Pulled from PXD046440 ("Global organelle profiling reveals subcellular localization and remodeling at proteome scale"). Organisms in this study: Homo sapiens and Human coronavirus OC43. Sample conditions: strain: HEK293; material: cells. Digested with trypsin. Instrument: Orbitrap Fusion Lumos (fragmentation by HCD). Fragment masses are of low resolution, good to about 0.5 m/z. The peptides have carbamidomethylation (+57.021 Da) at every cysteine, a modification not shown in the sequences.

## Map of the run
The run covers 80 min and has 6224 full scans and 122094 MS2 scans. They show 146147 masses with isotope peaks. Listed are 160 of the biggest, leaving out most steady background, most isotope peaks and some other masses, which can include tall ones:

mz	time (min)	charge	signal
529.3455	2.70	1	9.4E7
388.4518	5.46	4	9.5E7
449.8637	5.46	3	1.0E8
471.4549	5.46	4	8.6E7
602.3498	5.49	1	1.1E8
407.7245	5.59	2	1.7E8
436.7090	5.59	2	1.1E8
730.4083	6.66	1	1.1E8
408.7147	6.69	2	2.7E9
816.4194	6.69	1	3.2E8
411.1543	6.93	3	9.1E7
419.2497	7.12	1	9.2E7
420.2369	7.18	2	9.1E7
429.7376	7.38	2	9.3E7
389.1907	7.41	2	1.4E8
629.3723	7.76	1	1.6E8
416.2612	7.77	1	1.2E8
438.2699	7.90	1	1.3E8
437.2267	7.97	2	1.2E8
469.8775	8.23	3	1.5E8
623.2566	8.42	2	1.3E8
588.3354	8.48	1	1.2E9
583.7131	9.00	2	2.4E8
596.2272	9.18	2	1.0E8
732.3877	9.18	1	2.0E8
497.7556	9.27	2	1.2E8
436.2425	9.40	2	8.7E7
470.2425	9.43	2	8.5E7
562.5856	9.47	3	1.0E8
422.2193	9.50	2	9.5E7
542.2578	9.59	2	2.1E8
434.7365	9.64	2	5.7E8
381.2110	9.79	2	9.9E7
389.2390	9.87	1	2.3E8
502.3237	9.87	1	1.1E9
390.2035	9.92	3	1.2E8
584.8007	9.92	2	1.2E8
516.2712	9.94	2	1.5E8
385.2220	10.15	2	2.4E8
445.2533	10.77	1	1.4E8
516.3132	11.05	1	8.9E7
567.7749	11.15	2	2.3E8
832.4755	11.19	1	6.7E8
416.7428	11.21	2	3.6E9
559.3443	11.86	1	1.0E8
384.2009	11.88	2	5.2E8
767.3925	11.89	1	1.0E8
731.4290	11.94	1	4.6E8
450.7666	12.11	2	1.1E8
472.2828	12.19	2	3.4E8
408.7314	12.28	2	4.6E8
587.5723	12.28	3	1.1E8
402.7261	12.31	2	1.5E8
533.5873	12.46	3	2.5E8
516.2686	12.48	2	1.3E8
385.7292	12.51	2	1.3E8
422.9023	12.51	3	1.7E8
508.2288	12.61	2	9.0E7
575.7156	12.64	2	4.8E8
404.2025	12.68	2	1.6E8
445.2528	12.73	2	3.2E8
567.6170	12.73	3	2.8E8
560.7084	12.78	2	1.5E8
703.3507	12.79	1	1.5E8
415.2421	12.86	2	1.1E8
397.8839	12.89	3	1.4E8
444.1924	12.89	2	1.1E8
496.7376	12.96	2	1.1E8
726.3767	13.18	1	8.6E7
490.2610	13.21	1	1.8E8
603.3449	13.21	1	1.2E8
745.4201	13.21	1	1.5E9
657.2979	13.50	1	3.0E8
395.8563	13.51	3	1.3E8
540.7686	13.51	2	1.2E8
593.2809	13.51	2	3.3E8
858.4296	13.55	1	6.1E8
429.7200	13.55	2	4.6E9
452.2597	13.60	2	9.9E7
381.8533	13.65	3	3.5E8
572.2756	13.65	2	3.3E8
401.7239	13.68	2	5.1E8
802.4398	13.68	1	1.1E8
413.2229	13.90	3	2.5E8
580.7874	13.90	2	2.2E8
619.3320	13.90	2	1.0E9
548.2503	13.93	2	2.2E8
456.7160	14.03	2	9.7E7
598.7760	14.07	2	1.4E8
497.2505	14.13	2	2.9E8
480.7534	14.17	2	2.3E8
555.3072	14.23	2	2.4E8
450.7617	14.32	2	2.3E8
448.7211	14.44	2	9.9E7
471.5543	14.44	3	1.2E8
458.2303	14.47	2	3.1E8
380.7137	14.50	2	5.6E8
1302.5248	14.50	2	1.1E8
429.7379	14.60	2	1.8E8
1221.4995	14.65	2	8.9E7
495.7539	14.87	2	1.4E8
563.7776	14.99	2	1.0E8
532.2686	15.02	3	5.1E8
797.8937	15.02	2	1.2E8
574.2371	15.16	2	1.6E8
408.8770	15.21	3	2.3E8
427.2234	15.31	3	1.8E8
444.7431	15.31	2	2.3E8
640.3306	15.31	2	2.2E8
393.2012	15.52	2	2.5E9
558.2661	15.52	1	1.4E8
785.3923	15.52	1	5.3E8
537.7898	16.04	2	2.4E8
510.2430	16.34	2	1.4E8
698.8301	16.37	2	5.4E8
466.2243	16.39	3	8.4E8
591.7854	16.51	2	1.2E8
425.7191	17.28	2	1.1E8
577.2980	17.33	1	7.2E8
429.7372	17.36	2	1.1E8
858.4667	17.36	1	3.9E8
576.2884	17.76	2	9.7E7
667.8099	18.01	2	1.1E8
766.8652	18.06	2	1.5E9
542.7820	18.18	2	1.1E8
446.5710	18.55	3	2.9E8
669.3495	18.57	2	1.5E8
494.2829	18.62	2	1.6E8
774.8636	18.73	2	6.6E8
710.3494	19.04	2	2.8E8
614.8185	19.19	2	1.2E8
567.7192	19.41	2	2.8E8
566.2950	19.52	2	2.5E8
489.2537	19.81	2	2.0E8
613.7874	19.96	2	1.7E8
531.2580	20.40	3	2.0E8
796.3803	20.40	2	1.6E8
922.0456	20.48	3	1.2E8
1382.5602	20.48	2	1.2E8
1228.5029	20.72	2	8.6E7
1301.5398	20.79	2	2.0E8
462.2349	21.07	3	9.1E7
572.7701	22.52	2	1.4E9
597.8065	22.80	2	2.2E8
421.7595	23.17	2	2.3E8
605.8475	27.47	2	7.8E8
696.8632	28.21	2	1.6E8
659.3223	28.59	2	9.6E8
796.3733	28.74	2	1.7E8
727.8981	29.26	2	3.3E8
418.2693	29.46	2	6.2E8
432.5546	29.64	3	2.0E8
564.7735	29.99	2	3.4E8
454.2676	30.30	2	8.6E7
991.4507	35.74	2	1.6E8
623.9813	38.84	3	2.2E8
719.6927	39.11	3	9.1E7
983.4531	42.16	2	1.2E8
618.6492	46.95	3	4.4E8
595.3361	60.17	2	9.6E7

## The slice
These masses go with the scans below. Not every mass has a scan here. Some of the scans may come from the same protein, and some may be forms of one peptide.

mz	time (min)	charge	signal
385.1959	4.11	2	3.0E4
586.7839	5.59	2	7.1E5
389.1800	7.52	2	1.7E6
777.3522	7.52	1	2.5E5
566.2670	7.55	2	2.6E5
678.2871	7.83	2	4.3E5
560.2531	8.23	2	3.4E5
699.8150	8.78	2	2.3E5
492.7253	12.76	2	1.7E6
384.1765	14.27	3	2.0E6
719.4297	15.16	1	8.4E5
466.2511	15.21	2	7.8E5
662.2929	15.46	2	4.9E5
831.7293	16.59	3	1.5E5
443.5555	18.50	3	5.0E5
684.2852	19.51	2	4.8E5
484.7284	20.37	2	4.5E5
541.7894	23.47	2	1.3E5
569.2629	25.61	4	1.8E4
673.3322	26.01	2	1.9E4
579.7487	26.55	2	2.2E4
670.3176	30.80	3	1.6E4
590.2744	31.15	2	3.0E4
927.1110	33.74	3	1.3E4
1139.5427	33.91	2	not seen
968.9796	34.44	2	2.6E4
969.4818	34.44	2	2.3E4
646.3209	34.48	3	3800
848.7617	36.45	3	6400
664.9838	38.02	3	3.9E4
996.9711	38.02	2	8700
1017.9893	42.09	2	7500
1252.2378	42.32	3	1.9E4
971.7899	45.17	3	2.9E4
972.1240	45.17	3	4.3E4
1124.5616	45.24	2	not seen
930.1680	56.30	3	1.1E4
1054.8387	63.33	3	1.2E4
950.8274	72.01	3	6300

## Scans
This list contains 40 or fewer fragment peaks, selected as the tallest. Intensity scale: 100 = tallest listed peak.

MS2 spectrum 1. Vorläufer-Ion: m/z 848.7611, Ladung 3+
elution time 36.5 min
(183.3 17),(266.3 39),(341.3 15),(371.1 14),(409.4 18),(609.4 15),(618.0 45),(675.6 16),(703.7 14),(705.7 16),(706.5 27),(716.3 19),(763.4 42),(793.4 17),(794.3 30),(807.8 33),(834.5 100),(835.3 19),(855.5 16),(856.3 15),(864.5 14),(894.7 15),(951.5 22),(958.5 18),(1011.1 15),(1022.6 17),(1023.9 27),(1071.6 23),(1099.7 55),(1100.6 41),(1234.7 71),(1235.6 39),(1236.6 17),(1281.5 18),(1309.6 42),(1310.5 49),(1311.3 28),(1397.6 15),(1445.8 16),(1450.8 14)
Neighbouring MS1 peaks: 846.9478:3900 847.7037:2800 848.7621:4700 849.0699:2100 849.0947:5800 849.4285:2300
Plausible peptides:
  RDFTNEAPPAPLPDASASPLSPHR selected as M+1 [99%]
From: Myosin phosphatase Rho-interacting protein (MPRIP, Q6WCQ1)
Peak annotations: 834.5 (b7), 1234.7 (y12), 1099.7 (b10), 618.0 (y12^2+), 763.4 (b6), 1309.6 (b12), 1100.6 (b10 isotope), 1235.6 (y12 isotope), 706.5 (y6), 1071.6 (a10), 951.5 (y9), 409.4 (y3), 1022.6 (y10), 793.4 (y7), 675.6 (y20^3+), 855.5 (y17^2+), 609.4 (y5), 703.7 (b13^2+ or y21-NH3^3+), 864.5 (y8)

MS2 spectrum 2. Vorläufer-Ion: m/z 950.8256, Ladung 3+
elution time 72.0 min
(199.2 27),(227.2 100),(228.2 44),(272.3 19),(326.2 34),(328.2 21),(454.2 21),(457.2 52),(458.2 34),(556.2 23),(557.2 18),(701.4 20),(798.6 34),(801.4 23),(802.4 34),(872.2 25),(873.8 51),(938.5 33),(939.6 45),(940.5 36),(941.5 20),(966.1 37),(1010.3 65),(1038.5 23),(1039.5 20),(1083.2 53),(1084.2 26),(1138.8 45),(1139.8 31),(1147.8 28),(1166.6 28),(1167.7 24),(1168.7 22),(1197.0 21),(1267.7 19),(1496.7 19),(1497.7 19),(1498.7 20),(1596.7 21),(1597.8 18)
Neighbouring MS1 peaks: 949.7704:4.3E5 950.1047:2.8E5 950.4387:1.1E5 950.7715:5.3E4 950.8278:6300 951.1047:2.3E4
Plausible peptides: none found

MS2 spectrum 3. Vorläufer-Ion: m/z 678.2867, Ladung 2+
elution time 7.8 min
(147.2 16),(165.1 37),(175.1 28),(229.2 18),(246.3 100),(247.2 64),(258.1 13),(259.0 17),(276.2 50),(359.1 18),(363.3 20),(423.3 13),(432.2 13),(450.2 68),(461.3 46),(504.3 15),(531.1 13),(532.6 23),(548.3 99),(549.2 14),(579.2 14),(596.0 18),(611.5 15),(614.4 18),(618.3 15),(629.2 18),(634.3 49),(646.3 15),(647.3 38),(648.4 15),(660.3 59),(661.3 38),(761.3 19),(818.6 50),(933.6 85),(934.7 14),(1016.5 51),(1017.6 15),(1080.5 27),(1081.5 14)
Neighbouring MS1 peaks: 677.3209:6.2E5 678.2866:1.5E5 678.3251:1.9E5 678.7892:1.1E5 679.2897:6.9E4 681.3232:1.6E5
Plausible peptides:
  M[Oxidation]QM[Oxidation]DGNVSGTQR [99%]
From: Liprin-alpha-1 (PPFIA1, Q13136)
Peak annotations: 548.3 (y5), 933.6 (y9), 818.6 (y8), 276.2 (b2), 461.3 (y4), 647.3 (y6), 175.1 (y1), 1080.5 (y10), 761.3 (y7), 596.0 (y11-H2O^2+), 259.0 (b2-NH3), 648.4 (y6 isotope), 1081.5 (y10 isotope), 549.2 (y5 isotope), 934.7 (y9 isotope), 258.1 (b2-H2O), 423.3 (b3)

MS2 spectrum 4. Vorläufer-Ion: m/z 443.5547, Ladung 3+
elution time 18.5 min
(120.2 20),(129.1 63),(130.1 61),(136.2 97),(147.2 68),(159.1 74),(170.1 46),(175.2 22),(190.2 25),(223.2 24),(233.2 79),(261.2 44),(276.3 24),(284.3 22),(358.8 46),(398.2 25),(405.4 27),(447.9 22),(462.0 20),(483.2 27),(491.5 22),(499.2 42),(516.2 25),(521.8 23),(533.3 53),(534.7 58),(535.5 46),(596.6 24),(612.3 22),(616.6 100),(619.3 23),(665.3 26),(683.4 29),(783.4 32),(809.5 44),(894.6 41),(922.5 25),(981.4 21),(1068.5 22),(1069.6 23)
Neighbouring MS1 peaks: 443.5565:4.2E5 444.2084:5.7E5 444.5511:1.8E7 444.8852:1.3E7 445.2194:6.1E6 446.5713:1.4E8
Plausible peptides:
  PYSSSDREFLK [99%]
From: Alpha-tubulin N-acetyltransferase 1 (ATAT1, Q5SQI0)
Peak annotations: 616.6 (y10^2+), 136.2 (immonium Y), 233.2 (a2), 147.2 (y1), 129.1 (y1-H2O), 534.7 (y9^2+), 261.2 (b2), 894.6 (y7), 922.5 (b8), 619.3 (b6-H2O), 1069.6 (b9), 491.5 (y8^2+), 1068.5 (y9), 447.9 (y7^2+), 981.4 (y8), 462.0 (b8^2+), 120.2 (immonium F)

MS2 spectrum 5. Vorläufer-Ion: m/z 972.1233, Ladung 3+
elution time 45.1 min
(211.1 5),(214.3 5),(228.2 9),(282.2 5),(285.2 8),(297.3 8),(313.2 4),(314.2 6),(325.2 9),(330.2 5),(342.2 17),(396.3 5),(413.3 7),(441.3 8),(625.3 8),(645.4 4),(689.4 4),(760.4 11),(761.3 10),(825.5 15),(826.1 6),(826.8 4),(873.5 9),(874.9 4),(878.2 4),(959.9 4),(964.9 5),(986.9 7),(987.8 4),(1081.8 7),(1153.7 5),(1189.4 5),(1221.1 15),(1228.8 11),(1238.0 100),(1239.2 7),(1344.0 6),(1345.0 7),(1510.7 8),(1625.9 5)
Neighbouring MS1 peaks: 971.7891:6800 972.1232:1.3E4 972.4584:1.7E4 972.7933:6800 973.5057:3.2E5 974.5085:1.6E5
Plausible peptides: unassigned

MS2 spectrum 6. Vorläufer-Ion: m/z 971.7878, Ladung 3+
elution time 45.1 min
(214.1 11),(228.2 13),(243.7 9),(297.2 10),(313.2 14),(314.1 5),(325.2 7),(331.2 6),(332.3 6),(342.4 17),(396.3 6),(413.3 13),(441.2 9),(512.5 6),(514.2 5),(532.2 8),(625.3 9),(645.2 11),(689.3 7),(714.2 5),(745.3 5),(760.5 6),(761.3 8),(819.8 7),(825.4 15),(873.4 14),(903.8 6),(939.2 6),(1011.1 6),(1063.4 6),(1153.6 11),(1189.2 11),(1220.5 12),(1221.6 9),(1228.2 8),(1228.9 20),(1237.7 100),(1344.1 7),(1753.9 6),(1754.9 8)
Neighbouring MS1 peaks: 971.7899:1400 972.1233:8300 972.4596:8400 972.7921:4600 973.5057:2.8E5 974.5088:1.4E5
Plausible peptides:
  VQGGVPAGSDEYEDECPHLIALSSLNR [90%]
From: Serine/threonine-protein kinase RIO2 (RIOK2, Q9BVS4)
Peak annotations: 342.4 (b4), 825.4 (y22^3+), 873.4 (y8), 228.2 (b2), 413.3 (a5), 1220.5 (y11), 645.2 (b13^2+), 1221.6 (y11 isotope), 441.2 (b5), 1228.2 (y22-H2O^2+), 689.3 (y6), 325.2 (b4-NH3), 760.5 (y7), 1753.9 (y15)

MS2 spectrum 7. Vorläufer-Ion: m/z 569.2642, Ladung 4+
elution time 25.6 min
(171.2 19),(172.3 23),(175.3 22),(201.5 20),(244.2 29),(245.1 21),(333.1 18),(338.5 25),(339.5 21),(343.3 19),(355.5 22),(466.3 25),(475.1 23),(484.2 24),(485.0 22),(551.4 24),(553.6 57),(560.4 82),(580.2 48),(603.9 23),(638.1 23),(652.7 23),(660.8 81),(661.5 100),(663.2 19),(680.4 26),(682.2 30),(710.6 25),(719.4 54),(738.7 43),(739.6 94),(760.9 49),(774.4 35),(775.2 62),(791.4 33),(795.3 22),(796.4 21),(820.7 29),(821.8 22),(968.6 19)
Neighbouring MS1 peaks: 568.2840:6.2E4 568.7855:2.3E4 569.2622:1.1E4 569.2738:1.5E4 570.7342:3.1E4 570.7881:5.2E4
Plausible peptides:
  EFRPFRDEENVGAM[Oxidation]NQYR [99%]
From: Serine/threonine-protein kinase RIO2 (RIOK2, Q9BVS4)
Peak annotations: 660.8 (b10^2+), 580.2 (y4), 738.7 (b12^2+), 774.4 (b13^2+), 710.6 (b11^2+), 466.3 (y3), 475.1 (b7^2+), 603.9 (b9^2+ or b15^3+), 175.3 (y1)

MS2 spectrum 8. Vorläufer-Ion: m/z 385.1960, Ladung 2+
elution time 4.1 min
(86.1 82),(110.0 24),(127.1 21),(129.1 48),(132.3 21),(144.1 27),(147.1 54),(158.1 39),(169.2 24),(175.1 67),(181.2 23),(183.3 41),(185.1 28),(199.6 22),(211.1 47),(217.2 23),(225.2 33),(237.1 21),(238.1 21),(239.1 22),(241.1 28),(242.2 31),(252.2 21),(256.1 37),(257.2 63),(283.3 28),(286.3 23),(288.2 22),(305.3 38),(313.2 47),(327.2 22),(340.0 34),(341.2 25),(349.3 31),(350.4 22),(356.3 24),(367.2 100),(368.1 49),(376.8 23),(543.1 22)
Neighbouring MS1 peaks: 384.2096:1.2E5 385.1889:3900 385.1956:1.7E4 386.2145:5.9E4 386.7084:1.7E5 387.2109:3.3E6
Plausible peptides: no reliable match

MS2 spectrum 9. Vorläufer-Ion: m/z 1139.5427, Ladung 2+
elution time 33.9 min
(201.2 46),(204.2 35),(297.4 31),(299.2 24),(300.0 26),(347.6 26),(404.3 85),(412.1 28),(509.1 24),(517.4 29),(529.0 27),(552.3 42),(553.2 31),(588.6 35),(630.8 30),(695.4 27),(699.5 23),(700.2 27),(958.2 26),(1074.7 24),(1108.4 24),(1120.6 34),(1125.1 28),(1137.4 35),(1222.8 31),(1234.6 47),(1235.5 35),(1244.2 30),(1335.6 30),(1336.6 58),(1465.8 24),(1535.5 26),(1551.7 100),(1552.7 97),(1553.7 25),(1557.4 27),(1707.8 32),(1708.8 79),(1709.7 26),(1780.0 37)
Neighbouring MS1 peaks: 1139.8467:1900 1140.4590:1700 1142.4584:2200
Plausible peptides:
  EALGQAGVSETDN[Deamidated]SSQDALGLSK [45%]
  EALGQAGVSETDNSSQ[Deamidated]DALGLSK [45%]
The doubt is over which residue is modified.
From: Liprin-alpha-1 (PPFIA1, Q13136)
Peak annotations (top candidate): 1552.7 (y15), 404.3 (y4), 1708.8 (y17), 1336.6 (y13), 201.2 (b2), 552.3 (b6-H2O), 1780.0 (y18), 588.6 (y6), 1120.6 (y11), 517.4 (y5), 1709.7 (y17 isotope), 1553.7 (y15 isotope), 1465.8 (y14)

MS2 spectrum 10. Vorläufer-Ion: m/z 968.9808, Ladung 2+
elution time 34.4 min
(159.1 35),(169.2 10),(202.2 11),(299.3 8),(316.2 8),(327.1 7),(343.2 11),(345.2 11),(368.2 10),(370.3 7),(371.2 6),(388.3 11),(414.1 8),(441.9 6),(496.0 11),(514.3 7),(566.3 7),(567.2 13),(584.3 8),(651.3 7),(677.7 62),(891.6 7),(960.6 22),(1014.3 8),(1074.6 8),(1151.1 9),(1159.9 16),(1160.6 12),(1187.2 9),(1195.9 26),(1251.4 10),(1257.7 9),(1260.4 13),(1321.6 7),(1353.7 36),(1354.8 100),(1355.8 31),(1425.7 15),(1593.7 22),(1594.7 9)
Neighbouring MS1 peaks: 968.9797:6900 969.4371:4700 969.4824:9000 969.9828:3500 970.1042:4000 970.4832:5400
Plausible peptides:
  QSEPAAPPLEVSEEQVAR [90%]
From: Ubiquitin-associated domain-containing protein 2 (UBAC2, Q8NBM4)
Peak annotations: 677.7 (y12^2+), 1353.7 (y12), 1159.9 (y10), 567.2 (b6-NH3), 496.0 (b5-NH3), 345.2 (b3 or y3), 414.1 (a4), 566.3 (b6-H2O), 891.6 (b9), 327.1 (b3-H2O)

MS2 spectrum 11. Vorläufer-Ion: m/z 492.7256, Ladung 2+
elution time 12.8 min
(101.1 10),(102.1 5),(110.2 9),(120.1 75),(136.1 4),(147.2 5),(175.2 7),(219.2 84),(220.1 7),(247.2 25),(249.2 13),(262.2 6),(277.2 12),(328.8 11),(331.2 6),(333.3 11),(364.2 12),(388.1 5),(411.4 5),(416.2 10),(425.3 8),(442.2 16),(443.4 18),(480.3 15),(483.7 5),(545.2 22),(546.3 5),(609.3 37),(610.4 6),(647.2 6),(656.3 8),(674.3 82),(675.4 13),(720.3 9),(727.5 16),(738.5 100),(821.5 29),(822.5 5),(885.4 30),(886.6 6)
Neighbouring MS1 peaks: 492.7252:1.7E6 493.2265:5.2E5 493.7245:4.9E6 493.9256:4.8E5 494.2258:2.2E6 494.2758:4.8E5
Plausible peptides:
  VFEEM[Oxidation]ASR [99%]
From: Glucocorticoid-induced transcript 1 protein (GLCCI1, Q86VQ1)
Peak annotations: 738.5 (y6), 219.2 (a2), 120.1 (immonium F), 609.3 (y5), 885.4 (y7), 247.2 (b2), 443.4 (y7^2+), 480.3 (y4), 333.3 (y3), 720.3 (y6-H2O), 175.2 (y1), 262.2 (y2), 610.4 (y5 isotope), 886.6 (y7 isotope)

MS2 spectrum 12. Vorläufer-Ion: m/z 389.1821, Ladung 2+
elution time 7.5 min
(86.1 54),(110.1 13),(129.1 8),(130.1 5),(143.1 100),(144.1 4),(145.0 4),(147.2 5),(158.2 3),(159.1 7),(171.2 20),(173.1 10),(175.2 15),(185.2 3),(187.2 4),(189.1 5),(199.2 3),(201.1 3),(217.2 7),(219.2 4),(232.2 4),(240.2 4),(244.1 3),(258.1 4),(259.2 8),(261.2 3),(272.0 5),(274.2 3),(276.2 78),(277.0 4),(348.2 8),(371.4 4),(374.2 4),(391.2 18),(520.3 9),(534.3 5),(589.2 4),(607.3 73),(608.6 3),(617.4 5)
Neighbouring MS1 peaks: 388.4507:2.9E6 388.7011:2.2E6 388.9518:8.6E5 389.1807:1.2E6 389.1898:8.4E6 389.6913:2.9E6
Plausible peptides:
  GLSEDEK [90%]
From: E3 ubiquitin-protein ligase HECTD1 (HECTD1, Q9ULT8)
Peak annotations: 143.1 (a2), 276.2 (y2), 607.3 (y5), 86.1 (immonium L/I), 171.2 (b2), 391.2 (y3), 520.3 (y4), 129.1 (y1-H2O), 259.2 (y2-NH3), 147.2 (y1), 374.2 (y3-NH3), 589.2 (y5-H2O), 240.2 (b3-H2O)

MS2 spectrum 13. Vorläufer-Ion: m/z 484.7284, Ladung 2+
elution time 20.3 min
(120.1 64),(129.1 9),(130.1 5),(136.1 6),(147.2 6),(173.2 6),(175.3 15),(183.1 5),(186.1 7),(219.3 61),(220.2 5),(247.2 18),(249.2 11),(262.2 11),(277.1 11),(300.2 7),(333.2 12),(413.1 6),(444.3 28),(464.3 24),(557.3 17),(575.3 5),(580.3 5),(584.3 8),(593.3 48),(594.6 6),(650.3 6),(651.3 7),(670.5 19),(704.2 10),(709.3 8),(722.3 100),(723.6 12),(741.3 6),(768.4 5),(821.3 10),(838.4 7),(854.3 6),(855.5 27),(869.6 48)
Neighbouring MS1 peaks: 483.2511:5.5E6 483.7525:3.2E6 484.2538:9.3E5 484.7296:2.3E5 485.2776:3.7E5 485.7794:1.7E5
Against scan 11, this peptide measures about 15.99 Da lighter. The peaks in common include scan 11's b2, y1, y2 and y3. Moved by the same mass: that scan's y4 to 464.3, y5 to 593.3, y6 to 722.3, y7 to 869.6.
Plausible peptides:
  VFEEMASR [99%]
From: Glucocorticoid-induced transcript 1 protein (GLCCI1, Q86VQ1)
Peak annotations: 722.3 (y6), 120.1 (immonium F), 219.3 (a2), 593.3 (y5), 869.6 (y7), 464.3 (y4), 247.2 (b2), 175.3 (y1), 333.2 (y3), 262.2 (y2), 575.3 (y5-H2O)

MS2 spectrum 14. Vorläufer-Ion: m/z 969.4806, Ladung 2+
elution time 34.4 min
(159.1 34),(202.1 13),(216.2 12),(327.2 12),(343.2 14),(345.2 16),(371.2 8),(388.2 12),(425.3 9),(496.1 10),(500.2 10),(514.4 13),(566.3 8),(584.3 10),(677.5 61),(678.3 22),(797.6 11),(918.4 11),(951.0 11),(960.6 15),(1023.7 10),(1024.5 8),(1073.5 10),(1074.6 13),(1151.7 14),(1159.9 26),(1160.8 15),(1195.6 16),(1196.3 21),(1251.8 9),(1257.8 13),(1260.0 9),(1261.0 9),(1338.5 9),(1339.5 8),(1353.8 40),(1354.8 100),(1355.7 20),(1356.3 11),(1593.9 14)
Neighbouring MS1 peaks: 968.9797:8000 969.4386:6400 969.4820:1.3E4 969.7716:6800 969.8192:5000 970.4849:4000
Plausible peptides:
  QSEPAAPPLEVSEEQ[Deamidated]VAR [75%]
From: Ubiquitin-associated domain-containing protein 2 (UBAC2, Q8NBM4), if the peptide is right
Peak annotations: 1354.8 (y12), 677.5 (y12^2+), 1355.7 (y12 isotope), 345.2 (b3 or y3), 960.6 (prec-H2O^2+), 1593.9 (y15 or b15), 1257.8 (y11), 327.2 (b3-H2O), 216.2 (b2), 918.4 (y8), 797.6 (y15^2+), 584.3 (b6), 425.3 (b4-NH3), 566.3 (b6-H2O)

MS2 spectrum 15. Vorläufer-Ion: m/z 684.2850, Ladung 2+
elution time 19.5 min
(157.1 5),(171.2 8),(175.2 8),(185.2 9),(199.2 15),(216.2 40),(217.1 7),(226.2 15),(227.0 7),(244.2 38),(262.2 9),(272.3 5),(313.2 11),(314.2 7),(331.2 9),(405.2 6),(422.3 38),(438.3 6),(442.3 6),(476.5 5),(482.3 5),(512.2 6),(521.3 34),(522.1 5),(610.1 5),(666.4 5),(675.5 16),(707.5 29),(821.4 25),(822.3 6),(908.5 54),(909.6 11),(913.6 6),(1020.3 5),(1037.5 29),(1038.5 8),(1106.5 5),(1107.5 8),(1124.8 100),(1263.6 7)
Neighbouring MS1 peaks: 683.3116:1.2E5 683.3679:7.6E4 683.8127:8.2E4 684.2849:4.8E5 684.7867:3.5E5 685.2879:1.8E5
Plausible peptides:
  NESESNWVCSR [99%]
From: DENN domain-containing protein 2C (DENND2C, Q68D51)
Peak annotations: 1124.8 (y9), 908.5 (y7), 216.2 (a2), 244.2 (b2), 422.3 (y3), 521.3 (y4), 1037.5 (y8), 707.5 (y5), 821.4 (y6), 675.5 (prec-H2O^2+), 226.2 (b2-H2O), 313.2 (b3-H2O), 909.6 (y7 isotope), 331.2 (b3), 262.2 (y2), 1107.5 (y9-NH3), 1038.5 (y8 isotope), 175.2 (y1), 442.3 (b4-H2O), 822.3 (y6 isotope), 405.2 (y3-NH3), 522.1 (y4 isotope)

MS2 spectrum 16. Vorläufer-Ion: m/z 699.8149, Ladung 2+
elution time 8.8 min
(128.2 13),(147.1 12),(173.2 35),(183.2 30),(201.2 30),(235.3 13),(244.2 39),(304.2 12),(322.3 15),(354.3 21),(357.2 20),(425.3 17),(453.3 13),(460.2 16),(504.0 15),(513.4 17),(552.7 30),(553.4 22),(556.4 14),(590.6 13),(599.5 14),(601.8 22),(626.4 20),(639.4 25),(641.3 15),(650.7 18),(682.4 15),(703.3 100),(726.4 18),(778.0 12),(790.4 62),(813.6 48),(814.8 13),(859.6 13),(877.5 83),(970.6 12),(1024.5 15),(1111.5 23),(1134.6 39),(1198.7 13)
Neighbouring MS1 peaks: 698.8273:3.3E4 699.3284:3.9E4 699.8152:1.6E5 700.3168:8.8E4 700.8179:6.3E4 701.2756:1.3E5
Plausible peptides:
  VTSSM[Oxidation]SSPSM[Oxidation]QPK [99%]
From: Liprin-alpha-1 (PPFIA1, Q13136)
Peak annotations: 703.3 (y6), 877.5 (y8), 790.4 (y7), 244.2 (y2), 173.2 (a2), 183.2 (b2-H2O), 201.2 (b2), 1111.5 (y10), 354.3 (y3-H2O), 357.2 (b4-H2O), 504.0 (y9-H2O^2+), 1024.5 (y9), 641.3 (y12-H2O^2+), 556.4 (y10^2+), 1198.7 (y11), 147.1 (y1)

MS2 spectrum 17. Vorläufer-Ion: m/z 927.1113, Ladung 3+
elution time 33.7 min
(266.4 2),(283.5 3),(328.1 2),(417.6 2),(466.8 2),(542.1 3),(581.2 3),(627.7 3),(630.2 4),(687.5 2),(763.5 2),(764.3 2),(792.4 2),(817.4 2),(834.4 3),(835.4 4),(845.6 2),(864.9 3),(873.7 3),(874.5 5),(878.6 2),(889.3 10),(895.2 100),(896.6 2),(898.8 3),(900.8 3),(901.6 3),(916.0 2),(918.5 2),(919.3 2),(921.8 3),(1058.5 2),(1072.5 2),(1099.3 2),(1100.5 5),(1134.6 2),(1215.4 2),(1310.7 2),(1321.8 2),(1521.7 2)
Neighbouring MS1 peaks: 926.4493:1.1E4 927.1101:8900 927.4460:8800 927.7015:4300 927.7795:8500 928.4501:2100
Plausible peptides:
  RDFTNEAPPAPLPDASASPLS[Phospho]PHRR [50%]
  RDFTNEAPPAPLPDASAS[Phospho]PLSPHRR [20%]
  RDFTNEAPPAPLPDAS[Phospho]ASPLSPHRR [10%]
The doubt is over which residue is modified.
From: Myosin phosphatase Rho-interacting protein (MPRIP, Q6WCQ1)
Peak annotations (top candidate): 1100.5 (y9), 581.2 (y11-H3PO4^2+), 834.4 (b7), 919.3 (b18^2+), 916.0 (y17-H2O^2+), 845.6 (y6), 1521.7 (b14)

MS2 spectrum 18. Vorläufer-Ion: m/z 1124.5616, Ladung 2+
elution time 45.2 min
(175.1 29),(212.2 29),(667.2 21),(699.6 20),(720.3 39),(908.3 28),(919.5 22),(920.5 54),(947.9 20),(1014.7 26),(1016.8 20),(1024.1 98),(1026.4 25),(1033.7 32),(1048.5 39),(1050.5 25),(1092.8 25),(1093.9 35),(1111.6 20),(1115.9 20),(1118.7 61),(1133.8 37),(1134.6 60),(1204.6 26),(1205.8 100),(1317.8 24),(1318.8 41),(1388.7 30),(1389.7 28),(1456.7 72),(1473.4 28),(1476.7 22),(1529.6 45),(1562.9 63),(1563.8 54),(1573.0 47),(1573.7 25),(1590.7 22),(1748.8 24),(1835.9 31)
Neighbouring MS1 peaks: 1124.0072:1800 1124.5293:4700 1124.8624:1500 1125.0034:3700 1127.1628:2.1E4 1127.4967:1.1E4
Plausible peptides:
  NSPNSGQSSALATLTVEQ[Deamidated]LSSR [90%]
From: Glucocorticoid-induced transcript 1 protein (GLCCI1, Q86VQ1)
Peak annotations: 1205.8 (y11), 1024.1 (y20^2+), 1134.6 (y10), 920.5 (y8), 1563.8 (y15), 1318.8 (y12), 720.3 (y6), 1033.7 (y9), 1835.9 (y18), 175.1 (y1), 1026.4 (b11-NH3), 1748.8 (y17), 1476.7 (y14), 667.2 (b7-H2O), 1115.9 (prec-H2O^2+)

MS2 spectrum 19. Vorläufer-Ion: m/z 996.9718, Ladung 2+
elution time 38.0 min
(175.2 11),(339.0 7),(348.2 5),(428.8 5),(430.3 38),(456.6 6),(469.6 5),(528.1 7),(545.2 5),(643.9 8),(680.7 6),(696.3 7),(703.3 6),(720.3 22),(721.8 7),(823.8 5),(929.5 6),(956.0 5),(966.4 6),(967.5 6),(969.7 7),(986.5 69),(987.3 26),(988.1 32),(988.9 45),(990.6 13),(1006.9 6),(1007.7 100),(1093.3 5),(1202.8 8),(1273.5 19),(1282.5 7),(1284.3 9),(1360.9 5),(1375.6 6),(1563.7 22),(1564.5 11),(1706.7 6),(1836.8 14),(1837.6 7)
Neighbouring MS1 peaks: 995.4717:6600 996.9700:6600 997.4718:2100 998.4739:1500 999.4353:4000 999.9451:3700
Plausible peptides:
  RFGMLDATDGPGTEDAALR [90%]
From: Myosin phosphatase Rho-interacting protein (MPRIP, Q6WCQ1)
Peak annotations: 1007.7 (b9), 986.5 (y10), 988.9 (prec-NH3^2+), 430.3 (y4), 988.1 (prec-H2O^2+), 987.3 (y10 isotope), 720.3 (b6), 1563.7 (b15), 1273.5 (y13), 1836.8 (y18), 990.6 (b9-NH3), 1564.5 (b15 isotope), 175.2 (y1), 1202.8 (y12), 528.1 (y5-NH3), 969.7 (y10-NH3), 1837.6 (y18 isotope), 929.5 (y9), 703.3 (b6-NH3), 545.2 (y5)

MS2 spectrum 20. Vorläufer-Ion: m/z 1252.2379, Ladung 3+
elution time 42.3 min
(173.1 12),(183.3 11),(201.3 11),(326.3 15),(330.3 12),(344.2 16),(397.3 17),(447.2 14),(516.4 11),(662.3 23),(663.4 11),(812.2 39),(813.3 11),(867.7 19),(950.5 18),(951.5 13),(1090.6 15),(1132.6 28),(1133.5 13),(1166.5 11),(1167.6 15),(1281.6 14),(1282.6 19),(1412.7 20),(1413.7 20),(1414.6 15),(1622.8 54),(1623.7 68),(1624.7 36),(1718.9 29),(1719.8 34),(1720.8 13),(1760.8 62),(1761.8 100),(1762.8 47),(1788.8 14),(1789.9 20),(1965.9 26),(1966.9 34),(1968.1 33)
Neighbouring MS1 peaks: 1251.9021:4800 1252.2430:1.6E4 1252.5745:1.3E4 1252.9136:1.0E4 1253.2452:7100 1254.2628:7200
Plausible peptides: not identified

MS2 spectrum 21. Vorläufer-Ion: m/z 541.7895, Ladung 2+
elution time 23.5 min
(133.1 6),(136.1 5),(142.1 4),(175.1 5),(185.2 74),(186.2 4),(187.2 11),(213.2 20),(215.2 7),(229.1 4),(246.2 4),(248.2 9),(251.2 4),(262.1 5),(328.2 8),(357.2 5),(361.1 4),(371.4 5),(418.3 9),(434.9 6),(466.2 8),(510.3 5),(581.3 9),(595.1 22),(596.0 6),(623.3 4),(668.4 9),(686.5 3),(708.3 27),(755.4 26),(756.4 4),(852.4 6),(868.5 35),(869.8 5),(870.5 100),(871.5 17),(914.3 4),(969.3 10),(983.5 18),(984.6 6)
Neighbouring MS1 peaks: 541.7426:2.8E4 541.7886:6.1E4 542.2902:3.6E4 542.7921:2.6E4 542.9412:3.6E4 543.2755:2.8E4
Plausible peptides:
  VLDSSYGITK [99%]
From: DENN domain-containing protein 2C (DENND2C, Q68D51)
Peak annotations: 870.5 (y8), 185.2 (a2), 755.4 (y7), 213.2 (b2), 983.5 (y9), 871.5 (y8 isotope), 668.4 (y6), 248.2 (y2), 581.3 (y5), 418.3 (y4), 328.2 (b3), 984.6 (y9 isotope), 852.4 (y8-H2O), 136.1 (immonium Y), 361.1 (y3), 756.4 (y7 isotope)

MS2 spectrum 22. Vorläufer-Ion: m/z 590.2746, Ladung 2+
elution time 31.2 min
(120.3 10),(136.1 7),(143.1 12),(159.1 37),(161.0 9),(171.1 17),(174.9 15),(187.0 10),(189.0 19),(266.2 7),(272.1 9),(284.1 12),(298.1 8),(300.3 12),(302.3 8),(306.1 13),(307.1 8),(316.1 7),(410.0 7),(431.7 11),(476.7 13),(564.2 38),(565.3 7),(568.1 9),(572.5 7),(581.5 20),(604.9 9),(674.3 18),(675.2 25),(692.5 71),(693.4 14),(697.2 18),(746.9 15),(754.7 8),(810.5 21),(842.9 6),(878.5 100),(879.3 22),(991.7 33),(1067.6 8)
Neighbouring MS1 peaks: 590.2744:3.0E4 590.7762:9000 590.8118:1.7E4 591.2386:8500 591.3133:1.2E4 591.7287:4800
Plausible peptides:
  STLWQEEMR [99%]
From: Myosin phosphatase Rho-interacting protein (MPRIP, Q6WCQ1)
Peak annotations: 878.5 (y6), 692.5 (y5), 564.2 (y4), 159.1 (immonium W), 991.7 (y7), 675.2 (y5-NH3), 581.5 (prec-H2O^2+), 189.0 (b2), 674.3 (y5-H2O), 171.1 (b2-H2O), 174.9 (y1), 693.4 (y5 isotope), 306.1 (y2), 284.1 (b3-H2O), 161.0 (a2), 302.3 (b3), 565.3 (y4 isotope)

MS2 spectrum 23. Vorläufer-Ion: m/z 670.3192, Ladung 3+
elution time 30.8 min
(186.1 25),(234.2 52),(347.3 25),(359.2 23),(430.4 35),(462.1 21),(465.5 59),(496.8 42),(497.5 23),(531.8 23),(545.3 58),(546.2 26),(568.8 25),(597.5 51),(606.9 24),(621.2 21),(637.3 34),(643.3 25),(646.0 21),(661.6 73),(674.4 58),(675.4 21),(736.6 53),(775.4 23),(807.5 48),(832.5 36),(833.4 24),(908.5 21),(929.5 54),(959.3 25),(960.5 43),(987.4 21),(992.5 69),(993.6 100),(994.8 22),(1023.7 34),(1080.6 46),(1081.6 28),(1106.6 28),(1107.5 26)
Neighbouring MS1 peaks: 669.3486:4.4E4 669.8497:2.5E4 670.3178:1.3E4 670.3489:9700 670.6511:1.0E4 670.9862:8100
Against scan 19, this peptide measures about 16.01 Da heavier. Shared peaks include scan 19's y4, y5 and y9. Moved by the same mass: that scan's b6 to 736.6.
Plausible peptides:
  RFGM[Oxidation]LDATDGPGTEDAALR [99%]
From: Myosin phosphatase Rho-interacting protein (MPRIP, Q6WCQ1)
Peak annotations: 465.5 (y9^2+), 545.3 (y5), 674.4 (y6), 929.5 (y9), 736.6 (b6), 807.5 (b7), 1080.6 (b10), 832.5 (y8), 430.4 (y4), 637.3 (y13^2+), 1081.6 (b10 isotope), 546.2 (y5 isotope), 833.4 (y8 isotope), 359.2 (y3), 531.8 (b10-H2O^2+), 775.4 (y7), 908.5 (b8), 675.4 (y6 isotope)

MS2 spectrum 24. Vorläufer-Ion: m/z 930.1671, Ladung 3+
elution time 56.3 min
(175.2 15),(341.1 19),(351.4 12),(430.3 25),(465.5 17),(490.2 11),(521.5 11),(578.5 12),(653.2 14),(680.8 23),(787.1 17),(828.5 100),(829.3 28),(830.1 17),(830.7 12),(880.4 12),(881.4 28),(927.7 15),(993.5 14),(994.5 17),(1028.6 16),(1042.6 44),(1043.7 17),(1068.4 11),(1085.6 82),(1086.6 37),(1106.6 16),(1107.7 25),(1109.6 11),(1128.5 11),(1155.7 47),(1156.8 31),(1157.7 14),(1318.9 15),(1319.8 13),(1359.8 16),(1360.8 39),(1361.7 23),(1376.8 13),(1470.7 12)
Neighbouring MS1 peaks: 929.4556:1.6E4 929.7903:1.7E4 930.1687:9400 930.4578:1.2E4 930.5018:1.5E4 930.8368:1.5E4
Plausible peptides:
  YGIRPENVIIYGQSIGTVPSVDLAAR [90%]
From: Alpha/beta hydrolase domain-containing protein 17B (ABHD17B, Q5VST6)
Peak annotations: 828.5 (y8), 1085.6 (y11), 1155.7 (b10), 1042.6 (b9), 1086.6 (y11 isotope), 1156.8 (b10 isotope), 881.4 (b16^2+), 829.3 (y8 isotope), 430.3 (y4), 1043.7 (b9 isotope), 465.5 (b8^2+), 787.1 (b14-H2O^2+), 1028.6 (y10), 175.2 (y1), 927.7 (y9), 578.5 (b10^2+), 1470.7 (y15), 490.2 (b4)

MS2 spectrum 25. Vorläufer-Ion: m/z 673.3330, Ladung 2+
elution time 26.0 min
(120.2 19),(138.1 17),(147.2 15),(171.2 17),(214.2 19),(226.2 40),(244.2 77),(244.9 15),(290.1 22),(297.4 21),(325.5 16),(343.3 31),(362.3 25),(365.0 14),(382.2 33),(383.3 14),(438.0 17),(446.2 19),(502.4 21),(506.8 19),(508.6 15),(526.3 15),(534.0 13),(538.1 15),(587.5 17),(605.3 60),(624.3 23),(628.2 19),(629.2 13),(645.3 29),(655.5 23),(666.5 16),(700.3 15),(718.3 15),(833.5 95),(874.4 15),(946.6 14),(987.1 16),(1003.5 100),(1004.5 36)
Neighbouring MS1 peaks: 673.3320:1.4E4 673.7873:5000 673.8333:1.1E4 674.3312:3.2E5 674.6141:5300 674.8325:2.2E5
Plausible peptides:
  ENVGLDINENTK [99%]
From: DENN domain-containing protein 2C (DENND2C, Q68D51)
Peak annotations: 1003.5 (y9), 833.5 (y7), 244.2 (b2), 605.3 (y5), 226.2 (b2-H2O), 1004.5 (y9 isotope), 382.2 (b4-H2O), 343.3 (b3), 362.3 (y3), 502.4 (y9^2+), 628.2 (b6), 718.3 (y6), 147.2 (y1), 946.6 (y8)

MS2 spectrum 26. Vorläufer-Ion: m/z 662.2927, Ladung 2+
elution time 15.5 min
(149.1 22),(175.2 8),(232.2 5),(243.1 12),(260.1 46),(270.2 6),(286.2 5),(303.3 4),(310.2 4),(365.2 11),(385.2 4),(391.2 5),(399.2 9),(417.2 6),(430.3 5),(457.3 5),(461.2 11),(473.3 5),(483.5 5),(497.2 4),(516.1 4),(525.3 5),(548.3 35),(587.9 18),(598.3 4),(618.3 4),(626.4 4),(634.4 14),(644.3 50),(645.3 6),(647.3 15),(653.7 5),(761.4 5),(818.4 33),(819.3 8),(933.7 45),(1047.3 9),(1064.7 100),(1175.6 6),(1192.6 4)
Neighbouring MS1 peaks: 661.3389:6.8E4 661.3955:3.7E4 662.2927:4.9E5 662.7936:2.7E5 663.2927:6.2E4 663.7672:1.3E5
Relative to scan 3, the neutral mass is about 31.99 Da lighter. Recurring here: scan 3's y1, y4, y5, y6, y7, y8 and y9. Moved by the same mass: scan 3's b3 to 391.2.
Plausible peptides:
  MQMDGNVSGTQR [99%]
From: Liprin-alpha-1 (PPFIA1, Q13136)
Peak annotations: 1064.7 (y10), 260.1 (b2), 933.7 (y9), 548.3 (y5), 818.4 (y8), 587.9 (y11-H2O^2+), 647.3 (y6), 243.1 (b2-NH3), 461.2 (y4), 1047.3 (y10-NH3), 175.2 (y1), 819.3 (y8 isotope), 1175.6 (y11-NH3), 391.2 (b3), 761.4 (y7), 232.2 (a2), 286.2 (y2-NH3), 1192.6 (y11), 303.3 (y2)

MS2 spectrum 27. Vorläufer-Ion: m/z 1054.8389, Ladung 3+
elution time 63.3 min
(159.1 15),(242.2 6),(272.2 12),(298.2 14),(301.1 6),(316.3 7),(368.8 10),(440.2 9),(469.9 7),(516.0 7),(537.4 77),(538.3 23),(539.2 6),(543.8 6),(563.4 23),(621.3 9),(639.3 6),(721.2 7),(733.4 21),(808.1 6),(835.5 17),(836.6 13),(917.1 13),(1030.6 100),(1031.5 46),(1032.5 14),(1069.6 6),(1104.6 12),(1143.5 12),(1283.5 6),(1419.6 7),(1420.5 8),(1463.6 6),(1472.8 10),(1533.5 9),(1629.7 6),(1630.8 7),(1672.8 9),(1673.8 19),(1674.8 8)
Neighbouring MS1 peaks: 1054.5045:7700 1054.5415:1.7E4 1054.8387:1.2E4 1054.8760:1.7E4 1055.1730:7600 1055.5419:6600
Plausible peptides:
  TTLAYGDMNHEWIGNEWLPSLGLPQYR selected as M+1 [55%]
  TTLAYGDMNHEWIGN[Deamidated]EWLPSLGLPQYR [25%]
  TTLAYGDMN[Deamidated]HEWIGNEWLPSLGLPQYR [5%]
From: Liprin-alpha-1 (PPFIA1, Q13136)
Peak annotations (top candidate): 1030.6 (y9), 1031.5 (y9 isotope), 563.4 (y4), 733.4 (y6), 835.5 (b8-H2O), 159.1 (immonium W), 298.2 (b3-H2O), 917.1 (b16^2+), 1104.6 (b10), 1143.5 (y10), 1420.5 (b12 isotope), 1630.8 (y14 isotope), 516.0 (y9^2+), 1419.6 (b12), 316.3 (b3), 1629.7 (y14)

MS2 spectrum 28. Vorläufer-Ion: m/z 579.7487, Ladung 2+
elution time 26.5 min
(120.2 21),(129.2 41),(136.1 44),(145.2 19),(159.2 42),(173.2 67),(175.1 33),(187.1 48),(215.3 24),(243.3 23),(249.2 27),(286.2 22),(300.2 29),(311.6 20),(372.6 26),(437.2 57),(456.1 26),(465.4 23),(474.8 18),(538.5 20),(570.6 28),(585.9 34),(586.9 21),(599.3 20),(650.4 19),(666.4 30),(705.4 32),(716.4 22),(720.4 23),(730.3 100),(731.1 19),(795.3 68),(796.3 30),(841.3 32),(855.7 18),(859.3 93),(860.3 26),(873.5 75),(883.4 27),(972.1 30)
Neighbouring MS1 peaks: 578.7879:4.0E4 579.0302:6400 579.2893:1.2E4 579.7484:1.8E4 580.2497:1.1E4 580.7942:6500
Plausible peptides:
  DAIECFM[Oxidation]TR [99%]
From: Alpha/beta hydrolase domain-containing protein 17B (ABHD17B, Q5VST6)
Peak annotations: 730.3 (y5), 859.3 (y6), 187.1 (b2), 159.2 (a2), 175.1 (y1), 300.2 (b3), 570.6 (prec-H2O^2+), 883.4 (b7), 860.3 (y6 isotope), 120.2 (immonium F), 731.1 (y5 isotope)

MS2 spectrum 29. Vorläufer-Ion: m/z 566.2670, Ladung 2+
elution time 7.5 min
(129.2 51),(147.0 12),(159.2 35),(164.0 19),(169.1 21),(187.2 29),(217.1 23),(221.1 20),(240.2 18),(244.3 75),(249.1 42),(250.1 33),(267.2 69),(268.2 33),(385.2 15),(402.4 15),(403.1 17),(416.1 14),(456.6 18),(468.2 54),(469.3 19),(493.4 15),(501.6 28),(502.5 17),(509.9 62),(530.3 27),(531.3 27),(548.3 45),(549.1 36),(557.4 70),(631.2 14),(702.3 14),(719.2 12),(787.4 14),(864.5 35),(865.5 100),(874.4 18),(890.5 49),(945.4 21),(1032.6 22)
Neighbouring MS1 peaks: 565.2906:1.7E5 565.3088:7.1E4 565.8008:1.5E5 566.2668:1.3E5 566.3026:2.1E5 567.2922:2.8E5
Plausible peptides:
  VSASEQGGGDPK [99%]
From: SUN domain-containing ossification factor (SUCO, Q9UBS9)
Peak annotations: 244.3 (y2), 557.4 (prec-H2O^2+), 129.2 (y1-H2O), 159.2 (a2), 187.2 (b2), 530.3 (y6), 1032.6 (y11), 945.4 (y10), 169.1 (b2-H2O), 874.4 (y9), 240.2 (b3-H2O), 385.2 (y8-H2O^2+), 787.4 (y8), 147.0 (y1)

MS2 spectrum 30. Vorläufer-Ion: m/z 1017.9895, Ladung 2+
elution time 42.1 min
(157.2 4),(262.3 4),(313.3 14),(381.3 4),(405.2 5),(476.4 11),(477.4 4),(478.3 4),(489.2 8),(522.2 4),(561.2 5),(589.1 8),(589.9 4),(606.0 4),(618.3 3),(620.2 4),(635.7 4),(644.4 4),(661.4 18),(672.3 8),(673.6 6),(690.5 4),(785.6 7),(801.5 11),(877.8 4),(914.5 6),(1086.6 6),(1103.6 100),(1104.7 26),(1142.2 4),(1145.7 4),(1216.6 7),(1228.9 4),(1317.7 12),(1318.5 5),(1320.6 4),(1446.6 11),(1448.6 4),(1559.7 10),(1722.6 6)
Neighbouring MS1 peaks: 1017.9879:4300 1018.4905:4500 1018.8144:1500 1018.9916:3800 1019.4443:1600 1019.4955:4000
Plausible peptides:
  AIQYLETIPESEPSGMNR [99%]
From: DENN domain-containing protein 2C (DENND2C, Q68D51)
Peak annotations: 1103.6 (y10), 1104.7 (y10 isotope), 661.4 (y6), 313.3 (b3), 1317.7 (y12), 476.4 (b4), 1446.6 (y13), 801.5 (b7-H2O), 1559.7 (y14), 1216.6 (y11), 1086.6 (y10-NH3), 914.5 (b8-H2O), 1318.5 (y12 isotope), 561.2 (a5), 690.5 (a6), 644.4 (y6-NH3)

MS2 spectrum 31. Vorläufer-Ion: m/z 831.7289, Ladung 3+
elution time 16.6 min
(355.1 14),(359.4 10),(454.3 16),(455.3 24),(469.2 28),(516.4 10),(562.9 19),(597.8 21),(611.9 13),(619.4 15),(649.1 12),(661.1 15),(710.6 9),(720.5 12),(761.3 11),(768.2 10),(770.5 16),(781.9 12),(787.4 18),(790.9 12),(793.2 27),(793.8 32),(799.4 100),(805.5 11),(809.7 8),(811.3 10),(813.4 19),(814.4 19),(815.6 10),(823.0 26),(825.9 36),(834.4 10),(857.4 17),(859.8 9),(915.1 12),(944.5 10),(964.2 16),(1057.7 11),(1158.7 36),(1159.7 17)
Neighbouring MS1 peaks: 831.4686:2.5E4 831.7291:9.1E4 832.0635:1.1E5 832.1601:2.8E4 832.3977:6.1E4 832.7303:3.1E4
Plausible peptides:
  DRQS[Phospho]PLHGNHITISHTQATGSR [85%]
From: Glucocorticoid-induced transcript 1 protein (GLCCI1, Q86VQ1)
Peak annotations: 799.4 (prec-H3PO4^3+), 825.9 (prec-H2O^3+), 1158.7 (y11), 793.8 (y21^3+), 469.2 (b4-H3PO4), 562.9 (b10-H3PO4^2+), 857.4 (y8), 1159.7 (y11 isotope), 964.2 (y18^2+), 619.4 (y6), 611.9 (b10^2+), 790.9 (y15^2+), 720.5 (y7), 1057.7 (y10), 944.5 (y9)

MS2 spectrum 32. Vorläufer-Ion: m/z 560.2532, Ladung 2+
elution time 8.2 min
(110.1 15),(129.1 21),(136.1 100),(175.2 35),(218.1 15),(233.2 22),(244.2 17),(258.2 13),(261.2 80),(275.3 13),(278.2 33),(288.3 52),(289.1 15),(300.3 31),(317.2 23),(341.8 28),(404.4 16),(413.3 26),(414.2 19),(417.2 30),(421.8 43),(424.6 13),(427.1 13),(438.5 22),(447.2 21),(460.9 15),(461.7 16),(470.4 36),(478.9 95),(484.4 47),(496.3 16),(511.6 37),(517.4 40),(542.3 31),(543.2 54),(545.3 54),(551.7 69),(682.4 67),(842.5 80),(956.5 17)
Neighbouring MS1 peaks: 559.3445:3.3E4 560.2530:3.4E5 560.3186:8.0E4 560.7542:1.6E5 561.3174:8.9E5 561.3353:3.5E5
Plausible peptides:
  YNCHQEIR [99%]
From: DENN domain-containing protein 2C (DENND2C, Q68D51)
Peak annotations: 478.9 (y7^2+), 261.2 (b2-NH3), 842.5 (y6), 682.4 (y5), 545.3 (y4), 288.3 (y2), 421.8 (y6^2+), 175.2 (y1), 278.2 (b2), 417.2 (y3), 341.8 (y5^2+), 956.5 (y7), 110.1 (immonium H)

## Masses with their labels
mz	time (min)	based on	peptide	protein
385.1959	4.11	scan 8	unknown	-
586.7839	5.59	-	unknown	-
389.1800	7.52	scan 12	GLSEDEK	HECTD1
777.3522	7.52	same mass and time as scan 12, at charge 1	GLSEDEK	HECTD1
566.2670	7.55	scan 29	VSASEQGGGDPK	SUCO
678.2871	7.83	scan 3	M[Oxidation]QM[Oxidation]DGNVSGTQR	PPFIA1
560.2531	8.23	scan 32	YNCHQEIR	DENND2C
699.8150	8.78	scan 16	VTSSM[Oxidation]SSPSM[Oxidation]QPK	PPFIA1
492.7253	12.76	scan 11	VFEEM[Oxidation]ASR	GLCCI1
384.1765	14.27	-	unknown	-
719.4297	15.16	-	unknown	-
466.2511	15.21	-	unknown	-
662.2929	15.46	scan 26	MQMDGNVSGTQR	PPFIA1
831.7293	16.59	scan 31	DRQS[Phospho]PLHGNHITISHTQATGSR	GLCCI1
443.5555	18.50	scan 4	PYSSSDREFLK	ATAT1
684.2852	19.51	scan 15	NESESNWVCSR	DENND2C
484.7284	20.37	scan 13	VFEEMASR	GLCCI1
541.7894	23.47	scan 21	VLDSSYGITK	DENND2C
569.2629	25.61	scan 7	EFRPFRDEENVGAM[Oxidation]NQYR	RIOK2
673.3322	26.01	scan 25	ENVGLDINENTK	DENND2C
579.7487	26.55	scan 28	DAIECFM[Oxidation]TR	ABHD17B
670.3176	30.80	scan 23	RFGM[Oxidation]LDATDGPGTEDAALR	MPRIP
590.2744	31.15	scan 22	STLWQEEMR	MPRIP
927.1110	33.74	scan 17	RDFTNEAPPAPLPDASASPLS[Phospho]PHRR (site uncertain)	MPRIP
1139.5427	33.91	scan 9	EALGQAGVSETDN[Deamidated]SSQDALGLSK (site uncertain)	PPFIA1
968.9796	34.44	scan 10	QSEPAAPPLEVSEEQVAR	UBAC2
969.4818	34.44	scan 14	QSEPAAPPLEVSEEQ[Deamidated]VAR (uncertain)	UBAC2, if the peptide is right
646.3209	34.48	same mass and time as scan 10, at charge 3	QSEPAAPPLEVSEEQVAR	UBAC2
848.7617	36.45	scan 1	RDFTNEAPPAPLPDASASPLSPHR selected as M+1	MPRIP
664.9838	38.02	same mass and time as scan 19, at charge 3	RFGMLDATDGPGTEDAALR	MPRIP
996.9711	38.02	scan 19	RFGMLDATDGPGTEDAALR	MPRIP
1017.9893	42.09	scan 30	AIQYLETIPESEPSGMNR	DENND2C
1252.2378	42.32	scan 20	unknown	-
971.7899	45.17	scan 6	VQGGVPAGSDEYEDECPHLIALSSLNR	RIOK2
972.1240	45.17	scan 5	unknown	-
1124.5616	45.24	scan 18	NSPNSGQSSALATLTVEQ[Deamidated]LSSR	GLCCI1
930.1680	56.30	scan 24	YGIRPENVIIYGQSIGTVPSVDLAAR	ABHD17B
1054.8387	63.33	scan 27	TTLAYGDMNHEWIGNEWLPSLGLPQYR selected as M+1 (modification uncertain)	PPFIA1
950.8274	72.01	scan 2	unknown	-

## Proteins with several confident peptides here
- Scans 1, 17, 19, 22 and 23: 4 peptides of Myosin phosphatase Rho-interacting protein (MPRIP, Q6WCQ1). These scans cover residues 201-209, 345-369 and 595-613 of its 1025 residues.
- Scans 3, 9, 16, 26 and 27: 4 peptides of Liprin-alpha-1 (PPFIA1, Q13136). These scans cover residues 825-847, 955-981, 1166-1178 and 1180-1191 of its 1202 residues.
- Scans 6 and 7: 2 peptides of Serine/threonine-protein kinase RIO2 (RIOK2, Q9BVS4). These scans cover residues 434-478 of its 552 residues.
- Scans 11, 13, 18 and 31: 3 peptides of Glucocorticoid-induced transcript 1 protein (GLCCI1, Q86VQ1). These scans cover residues 255-276, 428-435 and 479-500 of its 547 residues.
- Scans 15, 21, 25, 30 and 32: 5 peptides of DENN domain-containing protein 2C (DENND2C, Q68D51). These scans cover residues 50-57, 77-88, 110-120, 180-189 and 896-913 of its 928 residues.
- Scans 24 and 28: 2 peptides of Alpha/beta hydrolase domain-containing protein 17B (ABHD17B, Q5VST6). These scans cover residues 64-72 and 157-182 of its 288 residues.